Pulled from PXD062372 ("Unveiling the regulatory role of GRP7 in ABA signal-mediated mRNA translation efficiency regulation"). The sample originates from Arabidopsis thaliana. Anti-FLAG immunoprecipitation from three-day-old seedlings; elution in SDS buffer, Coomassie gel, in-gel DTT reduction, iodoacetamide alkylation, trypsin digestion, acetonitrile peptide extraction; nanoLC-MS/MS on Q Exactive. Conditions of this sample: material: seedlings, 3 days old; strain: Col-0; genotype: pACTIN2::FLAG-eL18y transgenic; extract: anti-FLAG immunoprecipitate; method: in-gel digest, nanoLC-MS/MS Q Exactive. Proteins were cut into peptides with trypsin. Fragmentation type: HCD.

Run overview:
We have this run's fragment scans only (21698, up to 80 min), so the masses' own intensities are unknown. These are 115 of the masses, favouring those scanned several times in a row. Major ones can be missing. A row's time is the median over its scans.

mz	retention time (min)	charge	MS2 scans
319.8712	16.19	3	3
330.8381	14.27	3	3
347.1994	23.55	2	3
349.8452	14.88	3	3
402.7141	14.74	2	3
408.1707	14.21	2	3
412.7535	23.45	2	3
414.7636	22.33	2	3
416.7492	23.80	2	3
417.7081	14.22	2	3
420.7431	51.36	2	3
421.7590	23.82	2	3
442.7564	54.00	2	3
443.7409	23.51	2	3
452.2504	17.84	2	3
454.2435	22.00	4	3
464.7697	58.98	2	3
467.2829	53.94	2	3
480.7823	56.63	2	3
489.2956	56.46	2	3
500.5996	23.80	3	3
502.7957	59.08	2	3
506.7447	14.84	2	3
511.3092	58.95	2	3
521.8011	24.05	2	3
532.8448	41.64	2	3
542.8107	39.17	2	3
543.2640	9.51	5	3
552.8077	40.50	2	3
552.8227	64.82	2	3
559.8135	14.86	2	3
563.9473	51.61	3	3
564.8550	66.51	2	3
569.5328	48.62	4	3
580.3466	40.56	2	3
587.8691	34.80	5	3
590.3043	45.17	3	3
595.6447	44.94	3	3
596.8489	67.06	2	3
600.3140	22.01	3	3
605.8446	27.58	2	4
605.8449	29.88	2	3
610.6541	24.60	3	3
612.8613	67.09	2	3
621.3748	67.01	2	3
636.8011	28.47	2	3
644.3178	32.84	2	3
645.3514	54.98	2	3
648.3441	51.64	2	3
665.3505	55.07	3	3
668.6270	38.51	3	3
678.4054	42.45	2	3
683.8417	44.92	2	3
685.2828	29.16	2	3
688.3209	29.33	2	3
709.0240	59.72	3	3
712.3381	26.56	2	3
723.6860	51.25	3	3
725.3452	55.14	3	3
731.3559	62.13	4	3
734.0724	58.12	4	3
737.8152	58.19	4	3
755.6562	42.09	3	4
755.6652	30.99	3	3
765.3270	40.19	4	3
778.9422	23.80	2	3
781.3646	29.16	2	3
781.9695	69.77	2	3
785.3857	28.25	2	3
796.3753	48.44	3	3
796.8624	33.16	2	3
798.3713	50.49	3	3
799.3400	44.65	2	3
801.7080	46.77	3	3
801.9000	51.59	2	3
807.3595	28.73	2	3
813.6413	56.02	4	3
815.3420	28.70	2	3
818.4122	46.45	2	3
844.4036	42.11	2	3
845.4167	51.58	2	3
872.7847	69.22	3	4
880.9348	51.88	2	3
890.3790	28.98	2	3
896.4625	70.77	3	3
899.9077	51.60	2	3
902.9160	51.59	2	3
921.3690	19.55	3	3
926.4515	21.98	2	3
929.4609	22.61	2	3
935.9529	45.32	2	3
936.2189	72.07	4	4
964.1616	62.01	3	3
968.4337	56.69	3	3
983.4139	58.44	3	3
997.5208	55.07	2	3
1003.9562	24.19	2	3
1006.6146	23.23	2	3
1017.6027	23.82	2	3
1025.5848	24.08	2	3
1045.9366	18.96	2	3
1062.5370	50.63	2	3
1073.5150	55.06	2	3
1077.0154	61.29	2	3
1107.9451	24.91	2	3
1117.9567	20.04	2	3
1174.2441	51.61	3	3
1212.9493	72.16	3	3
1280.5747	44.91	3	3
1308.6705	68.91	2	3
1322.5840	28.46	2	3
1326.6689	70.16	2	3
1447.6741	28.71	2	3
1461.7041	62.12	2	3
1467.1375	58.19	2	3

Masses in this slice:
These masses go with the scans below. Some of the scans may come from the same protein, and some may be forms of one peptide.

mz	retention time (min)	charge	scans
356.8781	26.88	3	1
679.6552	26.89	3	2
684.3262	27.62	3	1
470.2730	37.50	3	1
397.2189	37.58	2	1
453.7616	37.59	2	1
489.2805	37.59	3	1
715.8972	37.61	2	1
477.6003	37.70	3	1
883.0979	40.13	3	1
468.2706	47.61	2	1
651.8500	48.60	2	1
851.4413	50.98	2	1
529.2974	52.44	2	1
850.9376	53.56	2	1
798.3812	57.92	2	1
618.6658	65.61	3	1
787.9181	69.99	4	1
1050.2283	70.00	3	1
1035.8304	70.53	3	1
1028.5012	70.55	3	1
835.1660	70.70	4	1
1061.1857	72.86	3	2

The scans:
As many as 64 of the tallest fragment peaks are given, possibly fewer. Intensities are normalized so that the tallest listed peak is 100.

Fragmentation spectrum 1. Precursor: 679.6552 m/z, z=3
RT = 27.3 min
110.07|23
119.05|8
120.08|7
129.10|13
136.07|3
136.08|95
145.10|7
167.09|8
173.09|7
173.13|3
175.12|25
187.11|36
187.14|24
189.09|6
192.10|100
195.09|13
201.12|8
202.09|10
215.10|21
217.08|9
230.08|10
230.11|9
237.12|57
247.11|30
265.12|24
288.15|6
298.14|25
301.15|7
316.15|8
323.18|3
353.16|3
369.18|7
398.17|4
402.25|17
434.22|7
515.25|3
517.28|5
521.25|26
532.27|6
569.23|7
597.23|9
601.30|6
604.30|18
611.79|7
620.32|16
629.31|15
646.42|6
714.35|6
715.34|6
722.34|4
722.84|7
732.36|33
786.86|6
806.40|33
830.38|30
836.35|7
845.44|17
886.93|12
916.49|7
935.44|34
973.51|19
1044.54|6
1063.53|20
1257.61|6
Ranking: {"YTISEADGHKEWVSC[Carbamidomethyl]VR": 0.99}
From: Small ribosomal subunit protein RACK1y (RACK1B, Q9C4Z6)
Fragment assignments: imm H (110.07), imm Y (136.08), internal-GH-CO (167.09), internal-IS-CO (173.13), y1 (175.12), internal-VS (187.11), internal-SE-CO (189.09), internal-GH (195.09), internal-IS (201.12), internal-SE (217.08), a2 (237.12), b2-H2O (247.11), b2 (265.12), internal-GHK (323.18), y3 (434.22), y4 (521.25), y8^2+ (532.27), y5 (620.32), y10^2+ (629.31), y12^2+ (722.34), y13^2+ (786.86), y6 (806.40), y14^2+ (830.38), y15^2+ (886.93), y7 (935.44), y8 (1063.53), y10 (1257.61)

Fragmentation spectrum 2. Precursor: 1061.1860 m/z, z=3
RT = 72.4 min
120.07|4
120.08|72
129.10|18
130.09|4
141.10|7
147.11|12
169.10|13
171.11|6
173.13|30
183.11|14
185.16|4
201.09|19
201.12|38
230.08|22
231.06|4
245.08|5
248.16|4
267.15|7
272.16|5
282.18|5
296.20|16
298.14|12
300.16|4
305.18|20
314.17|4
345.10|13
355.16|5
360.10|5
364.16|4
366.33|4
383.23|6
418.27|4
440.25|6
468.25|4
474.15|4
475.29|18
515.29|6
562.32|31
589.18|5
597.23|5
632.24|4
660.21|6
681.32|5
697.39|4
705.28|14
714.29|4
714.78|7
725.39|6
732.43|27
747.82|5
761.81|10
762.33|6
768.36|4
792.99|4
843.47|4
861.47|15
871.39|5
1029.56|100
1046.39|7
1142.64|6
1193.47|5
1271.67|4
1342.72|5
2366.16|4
Ranking: {"NDDEDAKEEFFSLVTVAEIPAEGLSGLGTK": 0.99}
From: Large ribosomal subunit protein eL31z (RPL31A, Q9SLL7) (or a close relative)
Fragment assignments: imm F (120.08), y1-H2O (129.10), y1-NH3 (130.09), internal-PA-CO (141.10), y1 (147.11), internal-PA (169.10), internal-VA (171.11), internal-AE (201.09), y4-NH3^2+ (201.12), b2 (230.08), internal-DD (231.06), internal-DE (245.08), y2 (248.16), internal-TVA (272.16), internal-IPA (282.18), internal-PAE (298.14), internal-VAE (300.16), y3 (305.18), internal-AEI (314.17), b3 (345.10), internal-PAEG (355.16), internal-DDE (360.10), y4 (418.27), internal-PAEGL (468.25), b4 (474.15), y5 (475.29), y11^2+ (515.29), y6 (562.32), b5 (589.18), b10^2+ (597.23), b6 (660.21), b12-H2O^2+ (705.28), b12^2+ (714.29), b12^2+ M+1 (714.78), y8 (732.43), b13-H2O^2+ (761.81), y9-H2O (843.47), y9 (861.47), y11 (1029.56), b9 (1046.39), y12 (1142.64), b10 (1193.47), y13 (1271.67), y14 (1342.72)

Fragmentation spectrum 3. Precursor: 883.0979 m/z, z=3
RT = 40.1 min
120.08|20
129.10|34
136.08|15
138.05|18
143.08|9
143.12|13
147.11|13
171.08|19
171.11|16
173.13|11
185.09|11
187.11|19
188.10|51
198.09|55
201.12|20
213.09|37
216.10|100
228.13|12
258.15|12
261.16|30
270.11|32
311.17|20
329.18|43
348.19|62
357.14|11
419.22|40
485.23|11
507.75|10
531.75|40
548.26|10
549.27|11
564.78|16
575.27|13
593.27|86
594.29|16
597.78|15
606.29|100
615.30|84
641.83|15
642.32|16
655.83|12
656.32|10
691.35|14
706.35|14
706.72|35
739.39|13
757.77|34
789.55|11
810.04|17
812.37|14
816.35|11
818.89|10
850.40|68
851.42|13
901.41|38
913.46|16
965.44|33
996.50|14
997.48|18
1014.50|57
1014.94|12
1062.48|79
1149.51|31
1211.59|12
Ranking: {"NTLAGHSGYLNTVAVSPDGSLC[Propionamide]ASGGK": 0.90}
From: Small ribosomal subunit protein RACK1y (RACK1B, Q9C4Z6)
Fragment assignments: y1-H2O (129.10), imm Y (136.08), internal-VA-CO (143.12), y1 (147.11), internal-VA (171.11), internal-TV-CO (173.13), internal-SP (185.09), y2-NH3 (187.11), a2 (188.10), b2-H2O (198.09), internal-TV (201.12), internal-PD (213.09), b2 (216.10), internal-LN (228.13), internal-AVS (258.15), y3 (261.16), internal-PDG (270.11), b3-H2O (311.17), b3 (329.18), y4 (348.19), y5 (419.22), b10^2+ (507.75), y11^2+ (531.75), b11^2+ (564.78), y12^2+ (575.27), y6 (593.27), b12-H2O^2+ (606.29), b12^2+ (615.30), b13-H2O^2+ (655.83), b13-NH3^2+ (656.32), b14-H2O^2+ (691.35), y7 (706.35), y9 (850.40), b9 (901.41), y10 (965.44), b10-H2O (996.50), b10-NH3 (997.48), b10 (1014.50), y11 (1062.48), y12 (1149.51), b12-H2O (1211.59)

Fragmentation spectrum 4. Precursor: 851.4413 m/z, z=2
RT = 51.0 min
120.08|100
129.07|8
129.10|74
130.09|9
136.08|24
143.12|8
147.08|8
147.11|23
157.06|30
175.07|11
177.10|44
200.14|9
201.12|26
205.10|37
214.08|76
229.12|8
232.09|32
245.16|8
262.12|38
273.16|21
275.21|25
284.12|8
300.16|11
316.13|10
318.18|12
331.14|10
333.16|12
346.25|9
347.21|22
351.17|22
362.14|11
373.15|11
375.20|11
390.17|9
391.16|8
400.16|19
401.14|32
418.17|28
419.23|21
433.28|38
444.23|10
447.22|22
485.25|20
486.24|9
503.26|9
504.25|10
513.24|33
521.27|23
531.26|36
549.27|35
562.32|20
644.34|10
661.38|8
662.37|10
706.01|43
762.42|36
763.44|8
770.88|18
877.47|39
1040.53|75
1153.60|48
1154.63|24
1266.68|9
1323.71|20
Ranking: {"SSGFGLIYDTVESAKK": 0.99}
From: Small ribosomal subunit protein eS24z (RPS24A, Q9SS17)
Fragment assignments: imm F (120.08), y1-H2O (129.10), y1-NH3 (130.09), imm Y (136.08), a2 (147.08), y1 (147.11), b2-H2O (157.06), b2 (175.07), internal-GF-CO (177.10), internal-AK (200.14), internal-TV (201.12), internal-GF (205.10), b3-H2O (214.08), internal-VE (229.12), b3 (232.09), internal-GFG (262.12), y2 (275.21), internal-FGL (318.18), y3 (346.25), internal-GFGL (375.20), b5-H2O (418.17), y4 (433.28), a6 (521.27), b6-H2O (531.26), b6 (549.27), y5 (562.32), b7-H2O (644.34), y6 (661.38), y12^2+ (662.37), y7 (762.42), y8 (877.47), y9 (1040.53), y10 (1153.60), y11 (1266.68), y12 (1323.71)

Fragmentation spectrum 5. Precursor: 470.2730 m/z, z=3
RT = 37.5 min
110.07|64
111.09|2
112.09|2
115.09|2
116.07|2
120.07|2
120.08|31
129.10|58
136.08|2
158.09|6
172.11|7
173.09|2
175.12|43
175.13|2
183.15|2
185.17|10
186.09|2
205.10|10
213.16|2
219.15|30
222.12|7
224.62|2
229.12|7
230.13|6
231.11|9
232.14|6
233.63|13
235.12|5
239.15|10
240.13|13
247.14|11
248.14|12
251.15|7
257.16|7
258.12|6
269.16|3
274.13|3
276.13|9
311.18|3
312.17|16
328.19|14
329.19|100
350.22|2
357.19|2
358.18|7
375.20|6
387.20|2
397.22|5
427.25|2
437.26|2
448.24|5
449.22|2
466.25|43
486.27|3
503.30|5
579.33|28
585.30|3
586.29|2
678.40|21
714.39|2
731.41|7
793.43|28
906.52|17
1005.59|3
Ranking: {"KQFVIDVLHPGR": 0.99}
From: Small ribosomal subunit protein eS24z (RPS24A, Q9SS17) (or a close relative)
Fragment assignments: imm H (110.07), imm R-NH3 (112.09), b2-H2O^2+ (120.08), y1-NH3 (158.09), y1 (175.12), internal-VI-CO (185.17), internal-VI (213.16), internal-FV-CO (219.15), internal-ID (229.12), y2 (232.14), y4^2+ (233.63), internal-HP (235.12), b2-H2O (239.15), b2-NH3 (240.13), internal-FV (247.14), internal-QF-CO (248.14), internal-LH (251.15), b2 (257.16), internal-QF (276.13), y3-H2O (311.18), y3-NH3 (312.17), internal-VID (328.19), y3 (329.19), internal-VLH (350.22), internal-QFV (375.20), b3-NH3 (387.20), y7^2+ (397.22), internal-VIDV (427.25), y4-H2O (448.24), y4-NH3 (449.22), y4 (466.25), b4-NH3 (486.27), b4 (503.30), y5 (579.33), y6 (678.40), b6-NH3 (714.39), b6 (731.41), y7 (793.43), y8 (906.52), y9 (1005.59)

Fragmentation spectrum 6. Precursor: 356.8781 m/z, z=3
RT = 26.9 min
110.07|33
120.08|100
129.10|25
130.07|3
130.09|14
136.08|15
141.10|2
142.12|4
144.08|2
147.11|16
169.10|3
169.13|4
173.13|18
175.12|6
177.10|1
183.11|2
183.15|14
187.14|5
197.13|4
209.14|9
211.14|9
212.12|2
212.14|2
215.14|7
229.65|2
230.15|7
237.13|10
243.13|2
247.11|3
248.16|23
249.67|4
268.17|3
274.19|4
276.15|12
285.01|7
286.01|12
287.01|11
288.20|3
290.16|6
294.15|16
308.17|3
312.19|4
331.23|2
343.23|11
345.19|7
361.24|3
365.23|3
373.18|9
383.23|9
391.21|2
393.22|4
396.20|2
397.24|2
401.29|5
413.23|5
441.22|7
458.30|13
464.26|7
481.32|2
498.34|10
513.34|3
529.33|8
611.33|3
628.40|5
Ranking: {"FGVHVAPITK": 0.99}
From: Jacalin-related lectin 34 (JAL34, O04310)
Fragment assignments: imm H (110.07), imm F (120.08), y1-H2O (129.10), y1-NH3 (130.09), internal-AP-CO (141.10), y1 (147.11), internal-AP (169.10), a2 (177.10), internal-PI-CO (183.15), internal-IT-CO (187.14), internal-IT-H2O (197.13), internal-VH-CO (209.14), internal-PI (211.14), internal-IT (215.14), y4^2+ (229.65), y2-H2O (230.15), internal-VH (237.13), y2 (248.16), internal-VAP (268.17), internal-GVH (294.15), internal-HVA (308.17), internal-PIT (312.19), y3-H2O (343.23), y3 (361.24), y7^2+ (383.23), internal-GVHV (393.22), a4 (413.23), b4 (441.22), y4 (458.30), y5 (529.33), b6 (611.33), y6 (628.40)

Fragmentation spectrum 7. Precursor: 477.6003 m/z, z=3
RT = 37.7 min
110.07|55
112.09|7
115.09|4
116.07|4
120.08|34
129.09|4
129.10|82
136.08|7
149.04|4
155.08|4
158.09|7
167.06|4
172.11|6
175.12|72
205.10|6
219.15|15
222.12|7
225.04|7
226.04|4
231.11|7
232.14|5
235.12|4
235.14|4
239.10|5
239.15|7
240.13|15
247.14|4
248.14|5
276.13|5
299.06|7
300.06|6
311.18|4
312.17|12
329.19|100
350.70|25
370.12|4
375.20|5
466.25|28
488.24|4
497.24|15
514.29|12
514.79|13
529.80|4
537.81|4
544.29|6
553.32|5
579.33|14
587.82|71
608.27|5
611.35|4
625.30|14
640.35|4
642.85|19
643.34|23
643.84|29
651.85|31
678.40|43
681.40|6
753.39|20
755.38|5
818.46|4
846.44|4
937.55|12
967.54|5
Relative to scan 5, this peptide measures about 21.98 Da heavier. Shared peaks include that scan's y1, y2, y3, y4, y5 and y6. Moved by the same mass: scan 5's b6 to 753.39.
Ranking: {"KQFVIDVLHPGR with a sodium ion in place of a proton (+21.982 Da) (unlocalised)": 0.90}
From: Small ribosomal subunit protein eS24z (RPS24A, Q9SS17) (or a close relative)
Fragment assignments: imm H (110.07), imm R-NH3 (112.09), imm F (120.08), internal-PG (155.08), y1-NH3 (158.09), y1 (175.12), internal-FV-CO (219.15), y2 (232.14), internal-HP (235.12), b2-H2O (239.15), b2-NH3 (240.13), internal-FV (247.14), internal-QF-CO (248.14), internal-QF (276.13), y3-H2O (311.18), y3-NH3 (312.17), y3 (329.19), internal-QFV (375.20), y4 (466.25), internal-FVID[Cation:Na] (497.24), y9^2+ (514.29), y9^2+ M+1 (514.79), y5 (579.33), y10^2+ (587.82), y11-H2O^2+ (642.85), y11-NH3^2+ (643.34), y11-NH3^2+ M+1 (643.84), y11^2+ (651.85), y6 (678.40), b6 (753.39)

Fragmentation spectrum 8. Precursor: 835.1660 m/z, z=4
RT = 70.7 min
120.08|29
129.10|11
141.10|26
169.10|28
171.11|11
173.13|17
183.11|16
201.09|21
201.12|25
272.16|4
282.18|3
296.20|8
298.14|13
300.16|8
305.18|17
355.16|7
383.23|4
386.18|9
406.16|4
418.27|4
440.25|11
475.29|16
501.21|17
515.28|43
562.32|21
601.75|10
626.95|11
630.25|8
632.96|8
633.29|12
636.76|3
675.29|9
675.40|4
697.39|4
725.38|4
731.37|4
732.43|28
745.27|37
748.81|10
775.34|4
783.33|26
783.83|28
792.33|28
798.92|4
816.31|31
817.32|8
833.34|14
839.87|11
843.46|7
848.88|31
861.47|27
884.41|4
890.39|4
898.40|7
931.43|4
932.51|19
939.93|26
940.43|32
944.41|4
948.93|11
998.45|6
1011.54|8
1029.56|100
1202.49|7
Relative to scan 2, this peptide measures about 156.10 Da heavier. The peaks in common include that scan's y3, y4, y5, y6, y8, y9, y11 and y11^2+. Moved by the same mass: that scan's b2 to 386.18 (b3 here), b3 to 501.21 (b4 here), b4 to 630.25 (b5 here), b5 to 745.27 (b6 here), b6 to 816.31 (b7 here).
Ranking: {"RNDDEDAKEEFFSLVTVAEIPAEGLSGLGTK": 0.99}
From: Large ribosomal subunit protein eL31z (RPL31A, Q9SLL7) (or a close relative)
Fragment assignments: imm F (120.08), y1-H2O (129.10), internal-PA-CO (141.10), internal-PA (169.10), internal-VA (171.11), internal-AE (201.09), y4-NH3^2+ (201.12), internal-TVA (272.16), internal-IPA (282.18), internal-PAE (298.14), internal-VAE (300.16), y3 (305.18), internal-PAEG (355.16), b3 (386.18), internal-EEF (406.16), y4 (418.27), y5 (475.29), b4 (501.21), y11^2+ (515.28), y6 (562.32), b10^2+ (601.75), b5 (630.25), b16^3+ (632.96), b16^3+ M+1 (633.29), b11^2+ (675.29), y7 (675.40), y8 (732.43), b6 (745.27), b12^2+ (748.81), b13-H2O^2+ (783.33), b13-NH3^2+ (783.83), b13^2+ (792.33), b7 (816.31), b14-H2O^2+ (839.87), y9-H2O (843.46), b14^2+ (848.88), y9 (861.47), b15^2+ (898.40), y10 (932.51), b16-H2O^2+ (939.93), b16-NH3^2+ (940.43), b8 (944.41), b16^2+ (948.93), y11-H2O (1011.54), y11 (1029.56), b10 (1202.49)

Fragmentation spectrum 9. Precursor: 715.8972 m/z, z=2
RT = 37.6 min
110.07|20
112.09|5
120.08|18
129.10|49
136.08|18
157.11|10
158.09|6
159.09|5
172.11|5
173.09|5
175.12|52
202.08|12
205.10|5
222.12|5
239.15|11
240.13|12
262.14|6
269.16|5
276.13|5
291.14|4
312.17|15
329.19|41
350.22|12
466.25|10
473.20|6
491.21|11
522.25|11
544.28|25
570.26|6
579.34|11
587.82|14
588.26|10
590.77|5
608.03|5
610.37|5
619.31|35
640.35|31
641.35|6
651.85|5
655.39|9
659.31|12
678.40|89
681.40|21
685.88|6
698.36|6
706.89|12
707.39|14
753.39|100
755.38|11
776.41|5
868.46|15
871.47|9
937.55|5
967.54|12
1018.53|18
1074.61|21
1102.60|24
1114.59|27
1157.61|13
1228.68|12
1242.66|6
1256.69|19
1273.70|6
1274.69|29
The same neutral mass as scan 7, in a different charge state and at about the same time. The peaks in common include that scan's b6, y1, y3, y4, y5, y6, y10^2+ and y11^2+.
Ranking: {"KQFVIDVLHPGR and a sodium ion in place of a proton (+21.982 Da), position not fixed by the fragments": 0.90}
From: Small ribosomal subunit protein eS24z (RPS24A, Q9SS17) (or a close relative)
Fragment assignments: imm H (110.07), imm R-NH3 (112.09), imm F (120.08), y1-H2O (157.11), y1-NH3 (158.09), y1 (175.12), b2-H2O (239.15), b2-NH3 (240.13), internal-QF (276.13), y3-NH3 (312.17), y3 (329.19), internal-VLH (350.22), y4 (466.25), y5 (579.34), y10^2+ (587.82), y11^2+ (651.85), y6 (678.40), precursor-H2O^2+ (706.89), precursor-NH3^2+ (707.39), b6 (753.39), a9 (1074.61), b9 (1102.60), y10-NH3 (1157.61), a11 (1228.68), b11 (1256.69)

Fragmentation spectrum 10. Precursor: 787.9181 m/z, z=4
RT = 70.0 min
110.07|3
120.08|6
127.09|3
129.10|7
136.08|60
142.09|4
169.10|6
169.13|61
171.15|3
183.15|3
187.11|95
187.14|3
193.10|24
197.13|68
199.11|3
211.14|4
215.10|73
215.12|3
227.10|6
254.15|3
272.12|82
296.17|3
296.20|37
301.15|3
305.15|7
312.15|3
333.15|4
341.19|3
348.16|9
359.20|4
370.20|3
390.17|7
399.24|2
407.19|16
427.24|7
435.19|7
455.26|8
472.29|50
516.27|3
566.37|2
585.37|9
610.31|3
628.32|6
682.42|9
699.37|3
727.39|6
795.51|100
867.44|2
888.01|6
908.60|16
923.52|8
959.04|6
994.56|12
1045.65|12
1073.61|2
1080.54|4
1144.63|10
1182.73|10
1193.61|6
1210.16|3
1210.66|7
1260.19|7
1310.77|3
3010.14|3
Ranking: {"DVGYPVVMGSGVAAASTYLQHHIPLIPSRI": 0.99}
From: Serine--glyoxylate aminotransferase (AGT1, Q56YA5)
Fragment assignments: imm H (110.07), imm Y (136.08), internal-PV-CO (169.13), internal-IP-CO (183.15), a2 (187.11), internal-PV (197.13), internal-IP (211.14), b2 (215.10), b3 (272.12), internal-PVV (296.20), internal-GSGV (301.15), a4 (407.19), internal-PVVM (427.24), b4 (435.19), y4-NH3 (455.26), y4 (472.29), y5 (585.37), y7 (795.51), y15^2+ (888.01), y8 (908.60), y16^2+ (923.52), y17^2+ (959.04), y18^2+ (994.56), y9 (1045.65), y22^2+ (1144.63), y10 (1182.73), y23^2+ (1210.16), y23^2+ M+1 (1210.66), y11 (1310.77)

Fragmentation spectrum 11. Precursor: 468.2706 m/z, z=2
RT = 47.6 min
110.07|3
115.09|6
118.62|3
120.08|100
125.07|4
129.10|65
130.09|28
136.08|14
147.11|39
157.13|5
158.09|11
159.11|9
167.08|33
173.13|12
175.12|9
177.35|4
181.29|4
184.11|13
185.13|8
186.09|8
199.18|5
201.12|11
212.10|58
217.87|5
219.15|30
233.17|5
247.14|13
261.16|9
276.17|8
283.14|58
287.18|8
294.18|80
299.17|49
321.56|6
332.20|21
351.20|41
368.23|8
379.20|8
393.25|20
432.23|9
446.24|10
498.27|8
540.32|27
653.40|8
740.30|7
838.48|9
Ranking: {"PNAIFVFK": 0.99}
From: Small ribosomal subunit protein eS24z (RPS24A, Q9SS17)
Fragment assignments: imm F (120.08), y1-H2O (129.10), y1-NH3 (130.09), y1 (147.11), internal-AI-CO (157.13), internal-NA-CO (158.09), a2 (184.11), internal-AI (185.13), internal-NA (186.09), b2 (212.10), internal-FV-CO (219.15), internal-IF-CO (233.17), internal-FV (247.14), internal-IF (261.16), y2-H2O (276.17), b3 (283.14), y2 (294.18), internal-NAI (299.17), internal-AIF (332.20), b4-NH3 (379.20), y3 (393.25), internal-NAIF (446.24), y4 (540.32), y5 (653.40), y7 (838.48)

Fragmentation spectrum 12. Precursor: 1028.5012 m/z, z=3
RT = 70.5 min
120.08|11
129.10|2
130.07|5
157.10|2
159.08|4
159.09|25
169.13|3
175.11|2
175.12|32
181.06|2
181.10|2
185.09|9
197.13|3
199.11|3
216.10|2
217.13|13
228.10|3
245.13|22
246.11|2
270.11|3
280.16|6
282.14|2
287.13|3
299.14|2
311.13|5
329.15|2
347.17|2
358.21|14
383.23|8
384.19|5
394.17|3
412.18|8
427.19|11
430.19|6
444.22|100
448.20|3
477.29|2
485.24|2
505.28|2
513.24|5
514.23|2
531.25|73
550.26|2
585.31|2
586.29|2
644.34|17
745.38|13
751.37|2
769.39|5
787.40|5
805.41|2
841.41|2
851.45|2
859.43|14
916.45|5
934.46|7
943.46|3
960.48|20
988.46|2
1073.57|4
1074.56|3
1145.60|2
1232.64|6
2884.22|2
Ranking: {"TTSGTPFLFPTTGTGAWESALTNTLSPGDR": 0.90}
From: Serine--glyoxylate aminotransferase (AGT1, Q56YA5)
Fragment assignments: imm F (120.08), internal-GT (159.08), imm W (159.09), a2 (175.11), y1 (175.12), internal-TP-H2O (181.10), b2-H2O (185.09), internal-TP (199.11), internal-TN (216.10), internal-PF-CO (217.13), internal-TSG-H2O (228.10), internal-PF (245.13), internal-TSG (246.11), internal-PGD (270.11), internal-GTGA (287.13), b4-H2O (329.15), y3 (347.17), internal-PFL (358.21), y4-NH3 (427.19), b5-H2O (430.19), y4 (444.22), b5 (448.20), internal-PFLF (505.28), y5-H2O (513.24), y5-NH3 (514.23), y5 (531.25), y6 (644.34), y7 (745.38), b8-H2O (787.40), b8 (805.41), y8-H2O (841.41), y8 (859.43), b9-H2O (934.46), y9-NH3 (943.46), y9 (960.48), y10 (1073.57)

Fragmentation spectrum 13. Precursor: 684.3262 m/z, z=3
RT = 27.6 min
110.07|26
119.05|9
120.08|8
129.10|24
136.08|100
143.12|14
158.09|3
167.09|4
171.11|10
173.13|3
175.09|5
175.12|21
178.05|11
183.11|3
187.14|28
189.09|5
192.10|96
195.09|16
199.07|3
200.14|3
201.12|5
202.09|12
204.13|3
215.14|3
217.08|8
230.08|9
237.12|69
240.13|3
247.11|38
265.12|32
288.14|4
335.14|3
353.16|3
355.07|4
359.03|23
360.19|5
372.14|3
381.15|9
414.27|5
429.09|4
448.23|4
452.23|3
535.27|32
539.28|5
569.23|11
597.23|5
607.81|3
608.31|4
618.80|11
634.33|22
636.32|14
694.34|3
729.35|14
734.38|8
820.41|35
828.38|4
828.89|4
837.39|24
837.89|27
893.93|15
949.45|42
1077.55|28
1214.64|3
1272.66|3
Compared with scan 1, this peptide measures about 14.01 Da heavier. Recurring here: that scan's b2 and y1. Shifted by that mass: scan 1's y3 to 448.23, y4 to 535.27, y5 to 634.33, y6 to 820.41, y7 to 949.45.
Ranking: {"YTISEADGHKEWVSC[Propionamide]VR": 0.75}
From: Small ribosomal subunit protein RACK1y (RACK1B, Q9C4Z6), if the peptide is right
Fragment assignments: imm H (110.07), imm Y (136.08), y1-NH3 (158.09), internal-GH-CO (167.09), internal-IS-CO (173.13), y1 (175.12), internal-IS-H2O (183.11), internal-TI-CO (187.14), internal-SE-CO (189.09), internal-GH (195.09), internal-SE-H2O (199.07), internal-IS (201.12), internal-TI (215.14), internal-SE (217.08), a2 (237.12), b2-H2O (247.11), b2 (265.12), b3-H2O (360.19), internal-ADGH (381.15), y3 (448.23), y4 (535.27), y8^2+ (539.28), y9^2+ (607.81), y9^2+ M+1 (608.31), y5 (634.33), y10^2+ (636.32), y12^2+ (729.35), y6 (820.41), y14-H2O^2+ (828.38), y14-H2O^2+ M+1 (828.89), y14^2+ (837.39), y14^2+ M+1 (837.89), y15^2+ (893.93), y7 (949.45), y8 (1077.55)

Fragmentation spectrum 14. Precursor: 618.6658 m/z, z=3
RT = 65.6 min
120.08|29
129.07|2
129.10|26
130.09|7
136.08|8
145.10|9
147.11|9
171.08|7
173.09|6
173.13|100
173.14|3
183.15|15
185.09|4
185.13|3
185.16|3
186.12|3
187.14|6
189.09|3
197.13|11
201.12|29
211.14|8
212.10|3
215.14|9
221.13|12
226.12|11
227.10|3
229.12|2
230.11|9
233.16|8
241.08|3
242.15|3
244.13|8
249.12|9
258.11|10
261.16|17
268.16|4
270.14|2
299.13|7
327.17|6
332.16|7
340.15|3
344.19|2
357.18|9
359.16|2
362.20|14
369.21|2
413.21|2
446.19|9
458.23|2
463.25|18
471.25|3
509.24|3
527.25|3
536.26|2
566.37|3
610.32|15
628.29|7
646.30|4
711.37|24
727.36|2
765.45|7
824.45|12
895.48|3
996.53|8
Ranking: {"SLSTQEVITALTFTTNK": 0.99}
From: Jacalin-related lectin 34 (JAL34, O04310)
Fragment assignments: imm F (120.08), y1-H2O (129.10), y1-NH3 (130.09), y1 (147.11), internal-ST-H2O (171.08), y3-NH3^2+ (173.09), a2 (173.13), internal-AL (185.13), internal-IT-CO (187.14), internal-ST (189.09), internal-IT-H2O (197.13), b2 (201.12), internal-TQ-H2O (212.10), internal-IT (215.14), internal-TF-CO (221.13), internal-EV (229.12), internal-TQ (230.11), y2-NH3 (244.13), internal-TF (249.12), internal-QE (258.11), y2 (261.16), b3-H2O (270.14), y3-H2O (344.19), internal-QEV (357.18), internal-TQE (359.16), y3 (362.20), internal-STQE (446.19), internal-TQEV (458.23), y4 (463.25), y5 (610.32), b6-H2O (628.29), b6 (646.30), y6 (711.37), b7-H2O (727.36), y7 (824.45), y8 (895.48), y9 (996.53)

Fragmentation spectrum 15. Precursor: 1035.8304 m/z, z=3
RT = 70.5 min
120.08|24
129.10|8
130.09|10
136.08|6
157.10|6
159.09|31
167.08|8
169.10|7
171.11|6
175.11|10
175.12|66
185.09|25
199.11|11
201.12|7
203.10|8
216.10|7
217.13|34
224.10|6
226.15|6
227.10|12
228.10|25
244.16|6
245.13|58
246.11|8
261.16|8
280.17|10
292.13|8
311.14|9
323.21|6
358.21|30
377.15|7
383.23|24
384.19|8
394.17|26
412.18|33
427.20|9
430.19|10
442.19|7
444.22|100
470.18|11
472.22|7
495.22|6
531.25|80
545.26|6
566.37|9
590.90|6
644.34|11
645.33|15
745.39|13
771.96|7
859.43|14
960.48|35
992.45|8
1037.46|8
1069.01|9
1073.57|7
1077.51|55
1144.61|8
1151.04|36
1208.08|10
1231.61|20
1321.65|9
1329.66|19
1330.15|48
Relative to scan 12, the neutral mass is about 21.99 Da heavier. Shared peaks include that scan's y1, y4, y5, y6, y7, y8, y9 and y10.
Ranking: {"TTSGTPFLFPTTGTGAWESALTNTLSPGDR + a sodium ion in place of a proton (+21.982 Da) (site open)": 0.90}
From: Serine--glyoxylate aminotransferase (AGT1, Q56YA5)
Fragment assignments: imm F (120.08), imm W (159.09), internal-TP-CO (171.11), a2 (175.11), y1 (175.12), b2-H2O (185.09), internal-TP (199.11), internal-LS (201.12), b2 (203.10), internal-TN (216.10), internal-PF-CO (217.13), internal-TSG-H2O (228.10), internal-PF (245.13), internal-TSG (246.11), internal-FL (261.16), internal-PFL (358.21), y4-NH3 (427.20), b5-H2O (430.19), y4 (444.22), y9-NH3^2+ (472.22), y5 (531.25), b6 (545.26), y6 (644.34), y7 (745.39), y8 (859.43), y9 (960.48), y21-NH3^2+ (1069.01), y10 (1073.57), y21^2+ (1077.51), y11 (1144.61), y22^2+ (1151.04), y12 (1231.61), y25^2+ (1329.66)

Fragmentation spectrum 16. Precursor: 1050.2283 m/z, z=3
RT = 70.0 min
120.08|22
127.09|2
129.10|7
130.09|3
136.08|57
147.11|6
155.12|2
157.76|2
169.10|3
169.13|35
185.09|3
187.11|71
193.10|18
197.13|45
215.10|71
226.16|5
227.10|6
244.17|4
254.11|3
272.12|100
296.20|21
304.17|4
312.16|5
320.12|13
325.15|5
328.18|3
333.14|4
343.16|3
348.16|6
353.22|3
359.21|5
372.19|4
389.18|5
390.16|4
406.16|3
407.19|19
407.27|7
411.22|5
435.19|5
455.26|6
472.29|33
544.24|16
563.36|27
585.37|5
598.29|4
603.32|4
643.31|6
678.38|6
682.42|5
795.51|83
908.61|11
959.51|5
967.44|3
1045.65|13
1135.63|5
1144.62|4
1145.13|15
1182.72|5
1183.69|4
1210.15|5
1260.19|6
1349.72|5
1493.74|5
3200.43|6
Same neutral mass as scan 10, in a different charge state and at about the same time. Recurring here: that scan's b4, y4, y5, y7, y9, y10, y22^2+ and y23^2+.
Ranking: {"DVGYPVVMGSGVAAASTYLQHHIPLIPSRI": 0.90}
From: Serine--glyoxylate aminotransferase (AGT1, Q56YA5)
Fragment assignments: imm Y (136.08), internal-PV-CO (169.13), internal-PS (185.09), a2 (187.11), internal-PV (197.13), b2 (215.10), b3-H2O (254.11), b3 (272.12), internal-PVV (296.20), a4 (407.19), b4 (435.19), y4-NH3 (455.26), y4 (472.29), y5 (585.37), y7 (795.51), y9 (1045.65), y22-H2O^2+ (1135.63), y22^2+ (1144.62), y10 (1182.72), y23^2+ (1210.15)

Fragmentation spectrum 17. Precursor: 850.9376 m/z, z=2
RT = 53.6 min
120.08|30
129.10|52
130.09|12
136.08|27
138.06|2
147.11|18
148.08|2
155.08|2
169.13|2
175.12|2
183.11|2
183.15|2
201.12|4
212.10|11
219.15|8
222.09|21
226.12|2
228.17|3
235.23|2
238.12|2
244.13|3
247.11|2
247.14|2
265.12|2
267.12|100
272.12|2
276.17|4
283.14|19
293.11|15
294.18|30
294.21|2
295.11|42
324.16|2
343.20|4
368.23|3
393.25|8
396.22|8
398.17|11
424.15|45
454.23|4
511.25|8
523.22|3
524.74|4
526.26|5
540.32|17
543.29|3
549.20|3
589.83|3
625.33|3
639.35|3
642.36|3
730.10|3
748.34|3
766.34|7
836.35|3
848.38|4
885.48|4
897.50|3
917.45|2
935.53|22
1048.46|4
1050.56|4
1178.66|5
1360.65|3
Compared with scan 11, this peptide measures about 765.33 Da heavier. Recurring here: scan 11's y1, y2, y3 and y4. Shifted by that mass: that scan's b3 to 1048.46 (b9 here).
Ranking: {"MYEVKDPNAIFVFK": 0.99}
From: Small ribosomal subunit protein eS24z (RPS24A, Q9SS17)
Fragment assignments: imm F (120.08), y1-H2O (129.10), y1-NH3 (130.09), imm Y (136.08), y1 (147.11), internal-PN (212.10), internal-FV-CO (219.15), internal-VK (228.17), internal-KD (244.13), internal-FV (247.14), internal-YE-CO (265.12), a2 (267.12), y2-H2O (276.17), internal-PNA (283.14), internal-YE (293.11), y2 (294.18), b2 (295.11), internal-VKD (343.20), y3 (393.25), internal-PNAI (396.22), internal-DPNA (398.17), b3 (424.15), b4 (523.22), b9^2+ (524.74), y4 (540.32), internal-PNAIF (543.29), y10^2+ (589.83), internal-PNAIFV (642.36), b6-H2O (748.34), b6 (766.34), y8 (935.53), b9 (1048.46), y9 (1050.56), y10 (1178.66)

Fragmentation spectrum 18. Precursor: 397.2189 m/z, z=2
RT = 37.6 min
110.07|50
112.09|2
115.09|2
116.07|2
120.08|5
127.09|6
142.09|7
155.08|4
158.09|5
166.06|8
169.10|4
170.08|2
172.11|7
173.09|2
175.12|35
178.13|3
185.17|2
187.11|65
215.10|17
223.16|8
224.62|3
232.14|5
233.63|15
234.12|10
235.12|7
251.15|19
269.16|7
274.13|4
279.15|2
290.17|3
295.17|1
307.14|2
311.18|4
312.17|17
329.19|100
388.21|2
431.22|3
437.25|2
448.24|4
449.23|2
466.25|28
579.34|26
Relative to scan 5, this peptide measures about 615.37 Da lighter. Recurring here: scan 5's y1, y2, y3, y4, y4^2+ and y5.
Ranking: {"DVLHPGR": 0.98}
From: Small ribosomal subunit protein eS24z (RPS24A, Q9SS17) (or a close relative)
Fragment assignments: imm H (110.07), imm R-NH3 (112.09), internal-PG-CO (127.09), internal-PG (155.08), y1-NH3 (158.09), y1 (175.12), a2 (187.11), b2 (215.10), internal-LH-CO (223.16), y2 (232.14), y4^2+ (233.63), internal-HP (235.12), internal-LH (251.15), y5^2+ (290.17), y3-H2O (311.18), y3-NH3 (312.17), y3 (329.19), y4-H2O (448.24), y4 (466.25), y5 (579.34)

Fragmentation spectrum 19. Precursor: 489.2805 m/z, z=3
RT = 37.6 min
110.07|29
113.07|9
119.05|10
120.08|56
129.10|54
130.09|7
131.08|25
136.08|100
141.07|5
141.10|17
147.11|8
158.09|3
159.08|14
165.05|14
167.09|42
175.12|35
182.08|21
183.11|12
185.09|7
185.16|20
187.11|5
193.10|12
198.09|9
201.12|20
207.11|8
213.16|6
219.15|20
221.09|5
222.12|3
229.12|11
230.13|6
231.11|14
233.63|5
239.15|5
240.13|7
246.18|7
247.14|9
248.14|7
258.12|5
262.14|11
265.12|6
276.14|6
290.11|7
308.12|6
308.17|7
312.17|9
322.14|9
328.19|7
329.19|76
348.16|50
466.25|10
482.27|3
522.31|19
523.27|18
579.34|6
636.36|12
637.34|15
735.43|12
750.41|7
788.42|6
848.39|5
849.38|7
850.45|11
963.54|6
Relative to scan 5, this peptide measures about 57.02 Da heavier. The peaks in common include that scan's y1 and y3. Moved by the same mass, divided by the ion's charge: scan 5's y4 to 523.27, y4^2+ to 262.14, y5 to 636.36, y6 to 735.43, y7 to 850.45.
Ranking: {"KQFVIDVLH[Carbamidomethyl]PGR": 0.55, "KQFVID[Carbamidomethyl]VLHPGR": 0.15}
From: Small ribosomal subunit protein eS24z (RPS24A, Q9SS17) (or a close relative), if the peptide is right
Fragment assignments (first sequence): imm H (110.07), imm F (120.08), y1-NH3 (158.09), y1 (175.12), b2-H2O (239.15), b2-NH3 (240.13), y4^2+ (262.14), y3-NH3 (312.17), internal-VID (328.19), y3 (329.19), y8^2+ (482.27), y4 (523.27), y5 (636.36), y6 (735.43), y7 (850.45), y8 (963.54)

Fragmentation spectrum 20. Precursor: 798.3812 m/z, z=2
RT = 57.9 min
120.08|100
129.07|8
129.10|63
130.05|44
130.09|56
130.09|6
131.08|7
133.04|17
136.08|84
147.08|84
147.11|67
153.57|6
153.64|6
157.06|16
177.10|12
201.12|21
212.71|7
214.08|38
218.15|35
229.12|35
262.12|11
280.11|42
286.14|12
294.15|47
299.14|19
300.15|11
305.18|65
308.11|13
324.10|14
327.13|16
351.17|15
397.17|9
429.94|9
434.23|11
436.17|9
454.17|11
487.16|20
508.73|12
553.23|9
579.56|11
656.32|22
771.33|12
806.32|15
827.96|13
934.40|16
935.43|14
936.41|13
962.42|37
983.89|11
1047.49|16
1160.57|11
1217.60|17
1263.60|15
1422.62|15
Relative to scan 4, this peptide measures about 106.12 Da lighter. Shared peaks include scan 4's y1. Shifted by that mass: scan 4's y9 to 934.40 (y8 here), y10 to 1047.49 (y9 here), y11 to 1160.57 (y10 here), y12 to 1217.60 (y11 here).
Ranking: {"SSGFGLIYDTVESAK + a sodium ion in place of a proton (+21.982 Da) (site open)": 0.90}
From: Small ribosomal subunit protein eS24z (RPS24A, Q9SS17)
Fragment assignments: imm F (120.08), y1-H2O (129.10), y1-NH3 (130.09), imm Y (136.08), a2 (147.08), y1 (147.11), b2-H2O (157.06), y2-NH3 (201.12), b3-H2O (214.08), y2 (218.15), internal-VE (229.12), internal-GFG (262.12), y3 (305.18), y4 (434.23), y8 (934.40), b9 (962.42), y9 (1047.49), y10 (1160.57), y11 (1217.60)

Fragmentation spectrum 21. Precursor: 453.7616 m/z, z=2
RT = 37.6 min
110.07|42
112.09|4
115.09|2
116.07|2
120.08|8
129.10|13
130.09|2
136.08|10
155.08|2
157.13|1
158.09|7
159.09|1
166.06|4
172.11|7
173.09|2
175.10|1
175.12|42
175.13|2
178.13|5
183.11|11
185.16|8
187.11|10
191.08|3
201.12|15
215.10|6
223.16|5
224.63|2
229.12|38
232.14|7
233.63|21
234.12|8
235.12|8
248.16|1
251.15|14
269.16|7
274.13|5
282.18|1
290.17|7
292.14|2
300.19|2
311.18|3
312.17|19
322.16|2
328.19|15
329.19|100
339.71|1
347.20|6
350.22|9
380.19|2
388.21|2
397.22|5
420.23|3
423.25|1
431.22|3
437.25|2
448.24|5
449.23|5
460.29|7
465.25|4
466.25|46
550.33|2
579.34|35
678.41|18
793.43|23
Against scan 18, the neutral mass is about 113.09 Da heavier. Shared peaks include that scan's y1, y2, y3, y4, y4^2+, y5 and y5^2+. Moved by the same mass: that scan's b2 to 328.19 (b3 here).
Ranking: {"IDVLHPGR": 0.99}
From: Small ribosomal subunit protein eS24z (RPS24A, Q9SS17) (or a close relative)
Fragment assignments: imm H (110.07), imm R-NH3 (112.09), internal-PG (155.08), y1-NH3 (158.09), y1 (175.12), a2 (201.12), internal-LH-CO (223.16), b2 (229.12), y2 (232.14), y4^2+ (233.63), internal-HP (235.12), internal-LH (251.15), y5^2+ (290.17), internal-HPG (292.14), a3 (300.19), y3-H2O (311.18), y3-NH3 (312.17), b3 (328.19), y3 (329.19), y6^2+ (339.71), internal-VLH (350.22), y7^2+ (397.22), y4-H2O (448.24), y4-NH3 (449.23), internal-DVLH (465.25), y4 (466.25), y5 (579.34), y6 (678.41), y7 (793.43)

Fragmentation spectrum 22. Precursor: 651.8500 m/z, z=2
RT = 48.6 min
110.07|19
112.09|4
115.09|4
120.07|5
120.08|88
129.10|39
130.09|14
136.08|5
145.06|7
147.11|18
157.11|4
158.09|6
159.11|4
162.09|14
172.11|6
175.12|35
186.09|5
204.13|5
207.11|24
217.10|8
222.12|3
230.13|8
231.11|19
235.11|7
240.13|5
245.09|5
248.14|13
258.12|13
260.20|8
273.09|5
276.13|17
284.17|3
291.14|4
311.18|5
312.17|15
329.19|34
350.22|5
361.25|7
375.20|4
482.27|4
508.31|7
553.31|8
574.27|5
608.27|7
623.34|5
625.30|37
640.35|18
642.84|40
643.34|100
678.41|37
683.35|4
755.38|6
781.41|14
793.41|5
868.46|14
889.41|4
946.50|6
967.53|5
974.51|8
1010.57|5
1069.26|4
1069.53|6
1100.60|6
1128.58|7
Against scan 7, this peptide measures about 128.09 Da lighter. The peaks in common include that scan's y1, y3 and y6. Shifted by that mass: scan 7's b6 to 625.30 (b5 here).
Ranking: {"QFVIDVLHPGR and a sodium ion in place of a proton (+21.982 Da), position not fixed by the fragments": 0.90}
From: Small ribosomal subunit protein eS24z (RPS24A, Q9SS17) (or a close relative)
Fragment assignments: imm H (110.07), imm R-NH3 (112.09), imm F (120.08), y1-H2O (157.11), y1-NH3 (158.09), y1 (175.12), a2 (248.14), b2-H2O (258.12), b2 (276.13), y3-NH3 (312.17), y3 (329.19), internal-VLH (350.22), b3 (375.20), b5-NH3 (608.27), b5 (625.30), precursor-H2O^2+ (642.84), precursor-NH3^2+ (643.34), y6 (678.41), b8 (974.51), b10 (1128.58)

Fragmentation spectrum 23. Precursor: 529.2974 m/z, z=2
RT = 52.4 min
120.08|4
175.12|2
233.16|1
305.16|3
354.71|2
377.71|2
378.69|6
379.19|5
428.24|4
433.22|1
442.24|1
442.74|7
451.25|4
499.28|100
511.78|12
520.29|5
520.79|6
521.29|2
Ranking: {"RN[Deamidated]RASPVTR": 0.65}
From: Delta-aminolevulinic acid dehydratase 1, chloroplastic (HEMB1, Q9SFH9), if the peptide is right
Fragment assignments: y1 (175.12), b3 (428.24), b8^2+ (442.24), y8-NH3^2+ (442.74), y8^2+ (451.25), b4 (499.28), precursor-H2O^2+ (520.29), precursor-NH3^2+ (520.79)

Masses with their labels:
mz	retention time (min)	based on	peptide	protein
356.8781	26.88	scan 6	FGVHVAPITK	JAL34
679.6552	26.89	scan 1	YTISEADGHKEWVSC[Carbamidomethyl]VR	RACK1B
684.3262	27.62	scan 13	YTISEADGHKEWVSC[Propionamide]VR (uncertain)	RACK1B, if the peptide is right
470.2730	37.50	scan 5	KQFVIDVLHPGR	RPS24A (or a close relative)
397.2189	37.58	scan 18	DVLHPGR	RPS24A (or a close relative)
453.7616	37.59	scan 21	IDVLHPGR	RPS24A (or a close relative)
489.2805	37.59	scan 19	KQFVIDVLH[Carbamidomethyl]PGR (uncertain)	RPS24A (or a close relative), if the peptide is right
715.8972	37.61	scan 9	KQFVIDVLHPGR with a sodium ion in place of a proton (+21.982 Da); the site is not settled	RPS24A (or a close relative)
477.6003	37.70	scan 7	KQFVIDVLHPGR and a sodium ion in place of a proton (+21.982 Da), position not fixed by the fragments	RPS24A (or a close relative)
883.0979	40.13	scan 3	NTLAGHSGYLNTVAVSPDGSLC[Propionamide]ASGGK	RACK1B
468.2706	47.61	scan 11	PNAIFVFK	RPS24A
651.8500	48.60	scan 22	QFVIDVLHPGR with a sodium ion in place of a proton (+21.982 Da) (unlocalised)	RPS24A (or a close relative)
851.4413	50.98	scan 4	SSGFGLIYDTVESAKK	RPS24A
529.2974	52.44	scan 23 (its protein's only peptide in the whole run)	RN[Deamidated]RASPVTR (uncertain)	HEMB1, if the peptide is right (rests on one peptide)
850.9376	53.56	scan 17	MYEVKDPNAIFVFK	RPS24A
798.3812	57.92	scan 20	SSGFGLIYDTVESAK with a sodium ion in place of a proton (+21.982 Da); the site is not settled	RPS24A
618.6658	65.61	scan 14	SLSTQEVITALTFTTNK	JAL34
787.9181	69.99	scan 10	DVGYPVVMGSGVAAASTYLQHHIPLIPSRI	AGT1
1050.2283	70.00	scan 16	DVGYPVVMGSGVAAASTYLQHHIPLIPSRI	AGT1
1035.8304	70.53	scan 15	TTSGTPFLFPTTGTGAWESALTNTLSPGDR + a sodium ion in place of a proton (+21.982 Da) (site open)	AGT1
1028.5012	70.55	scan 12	TTSGTPFLFPTTGTGAWESALTNTLSPGDR	AGT1
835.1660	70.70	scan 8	RNDDEDAKEEFFSLVTVAEIPAEGLSGLGTK	RPL31A (or a close relative)
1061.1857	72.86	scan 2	NDDEDAKEEFFSLVTVAEIPAEGLSGLGTK	RPL31A (or a close relative)

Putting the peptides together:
- Scans 1 and 3: 2 peptides of Small ribosomal subunit protein RACK1y (RACK1B, Q9C4Z6). These scans cover residues 140-156 and 187-213 of its 326 residues. Scan 13 may belong here too.
- Scans 2 and 8: 2 peptides of Large ribosomal subunit protein eL31z (RPL31A, Q9SLL7). These scans cover residues 83-113 of its 119 residues. Each could also come from a close relative.
- Scans 4, 5, 7, 9, 11, 17, 18, 20, 21 and 22: 8 peptides of Small ribosomal subunit protein eS24z (RPS24A, Q9SS17). These scans cover residues 22-33, 48-61 and 71-86 of its 133 residues. 4 of the peptides could also come from a close relative. Scan 19 may belong here too.
- Scans 6 and 14: 2 peptides of Jacalin-related lectin 34 (JAL34, O04310). These scans cover residues 67-83 and 696-705 of its 705 residues.
- Scans 10, 12, 15 and 16: 2 peptides of Serine--glyoxylate aminotransferase (AGT1, Q56YA5). These scans cover residues 57-86 and 372-401 of its 401 residues.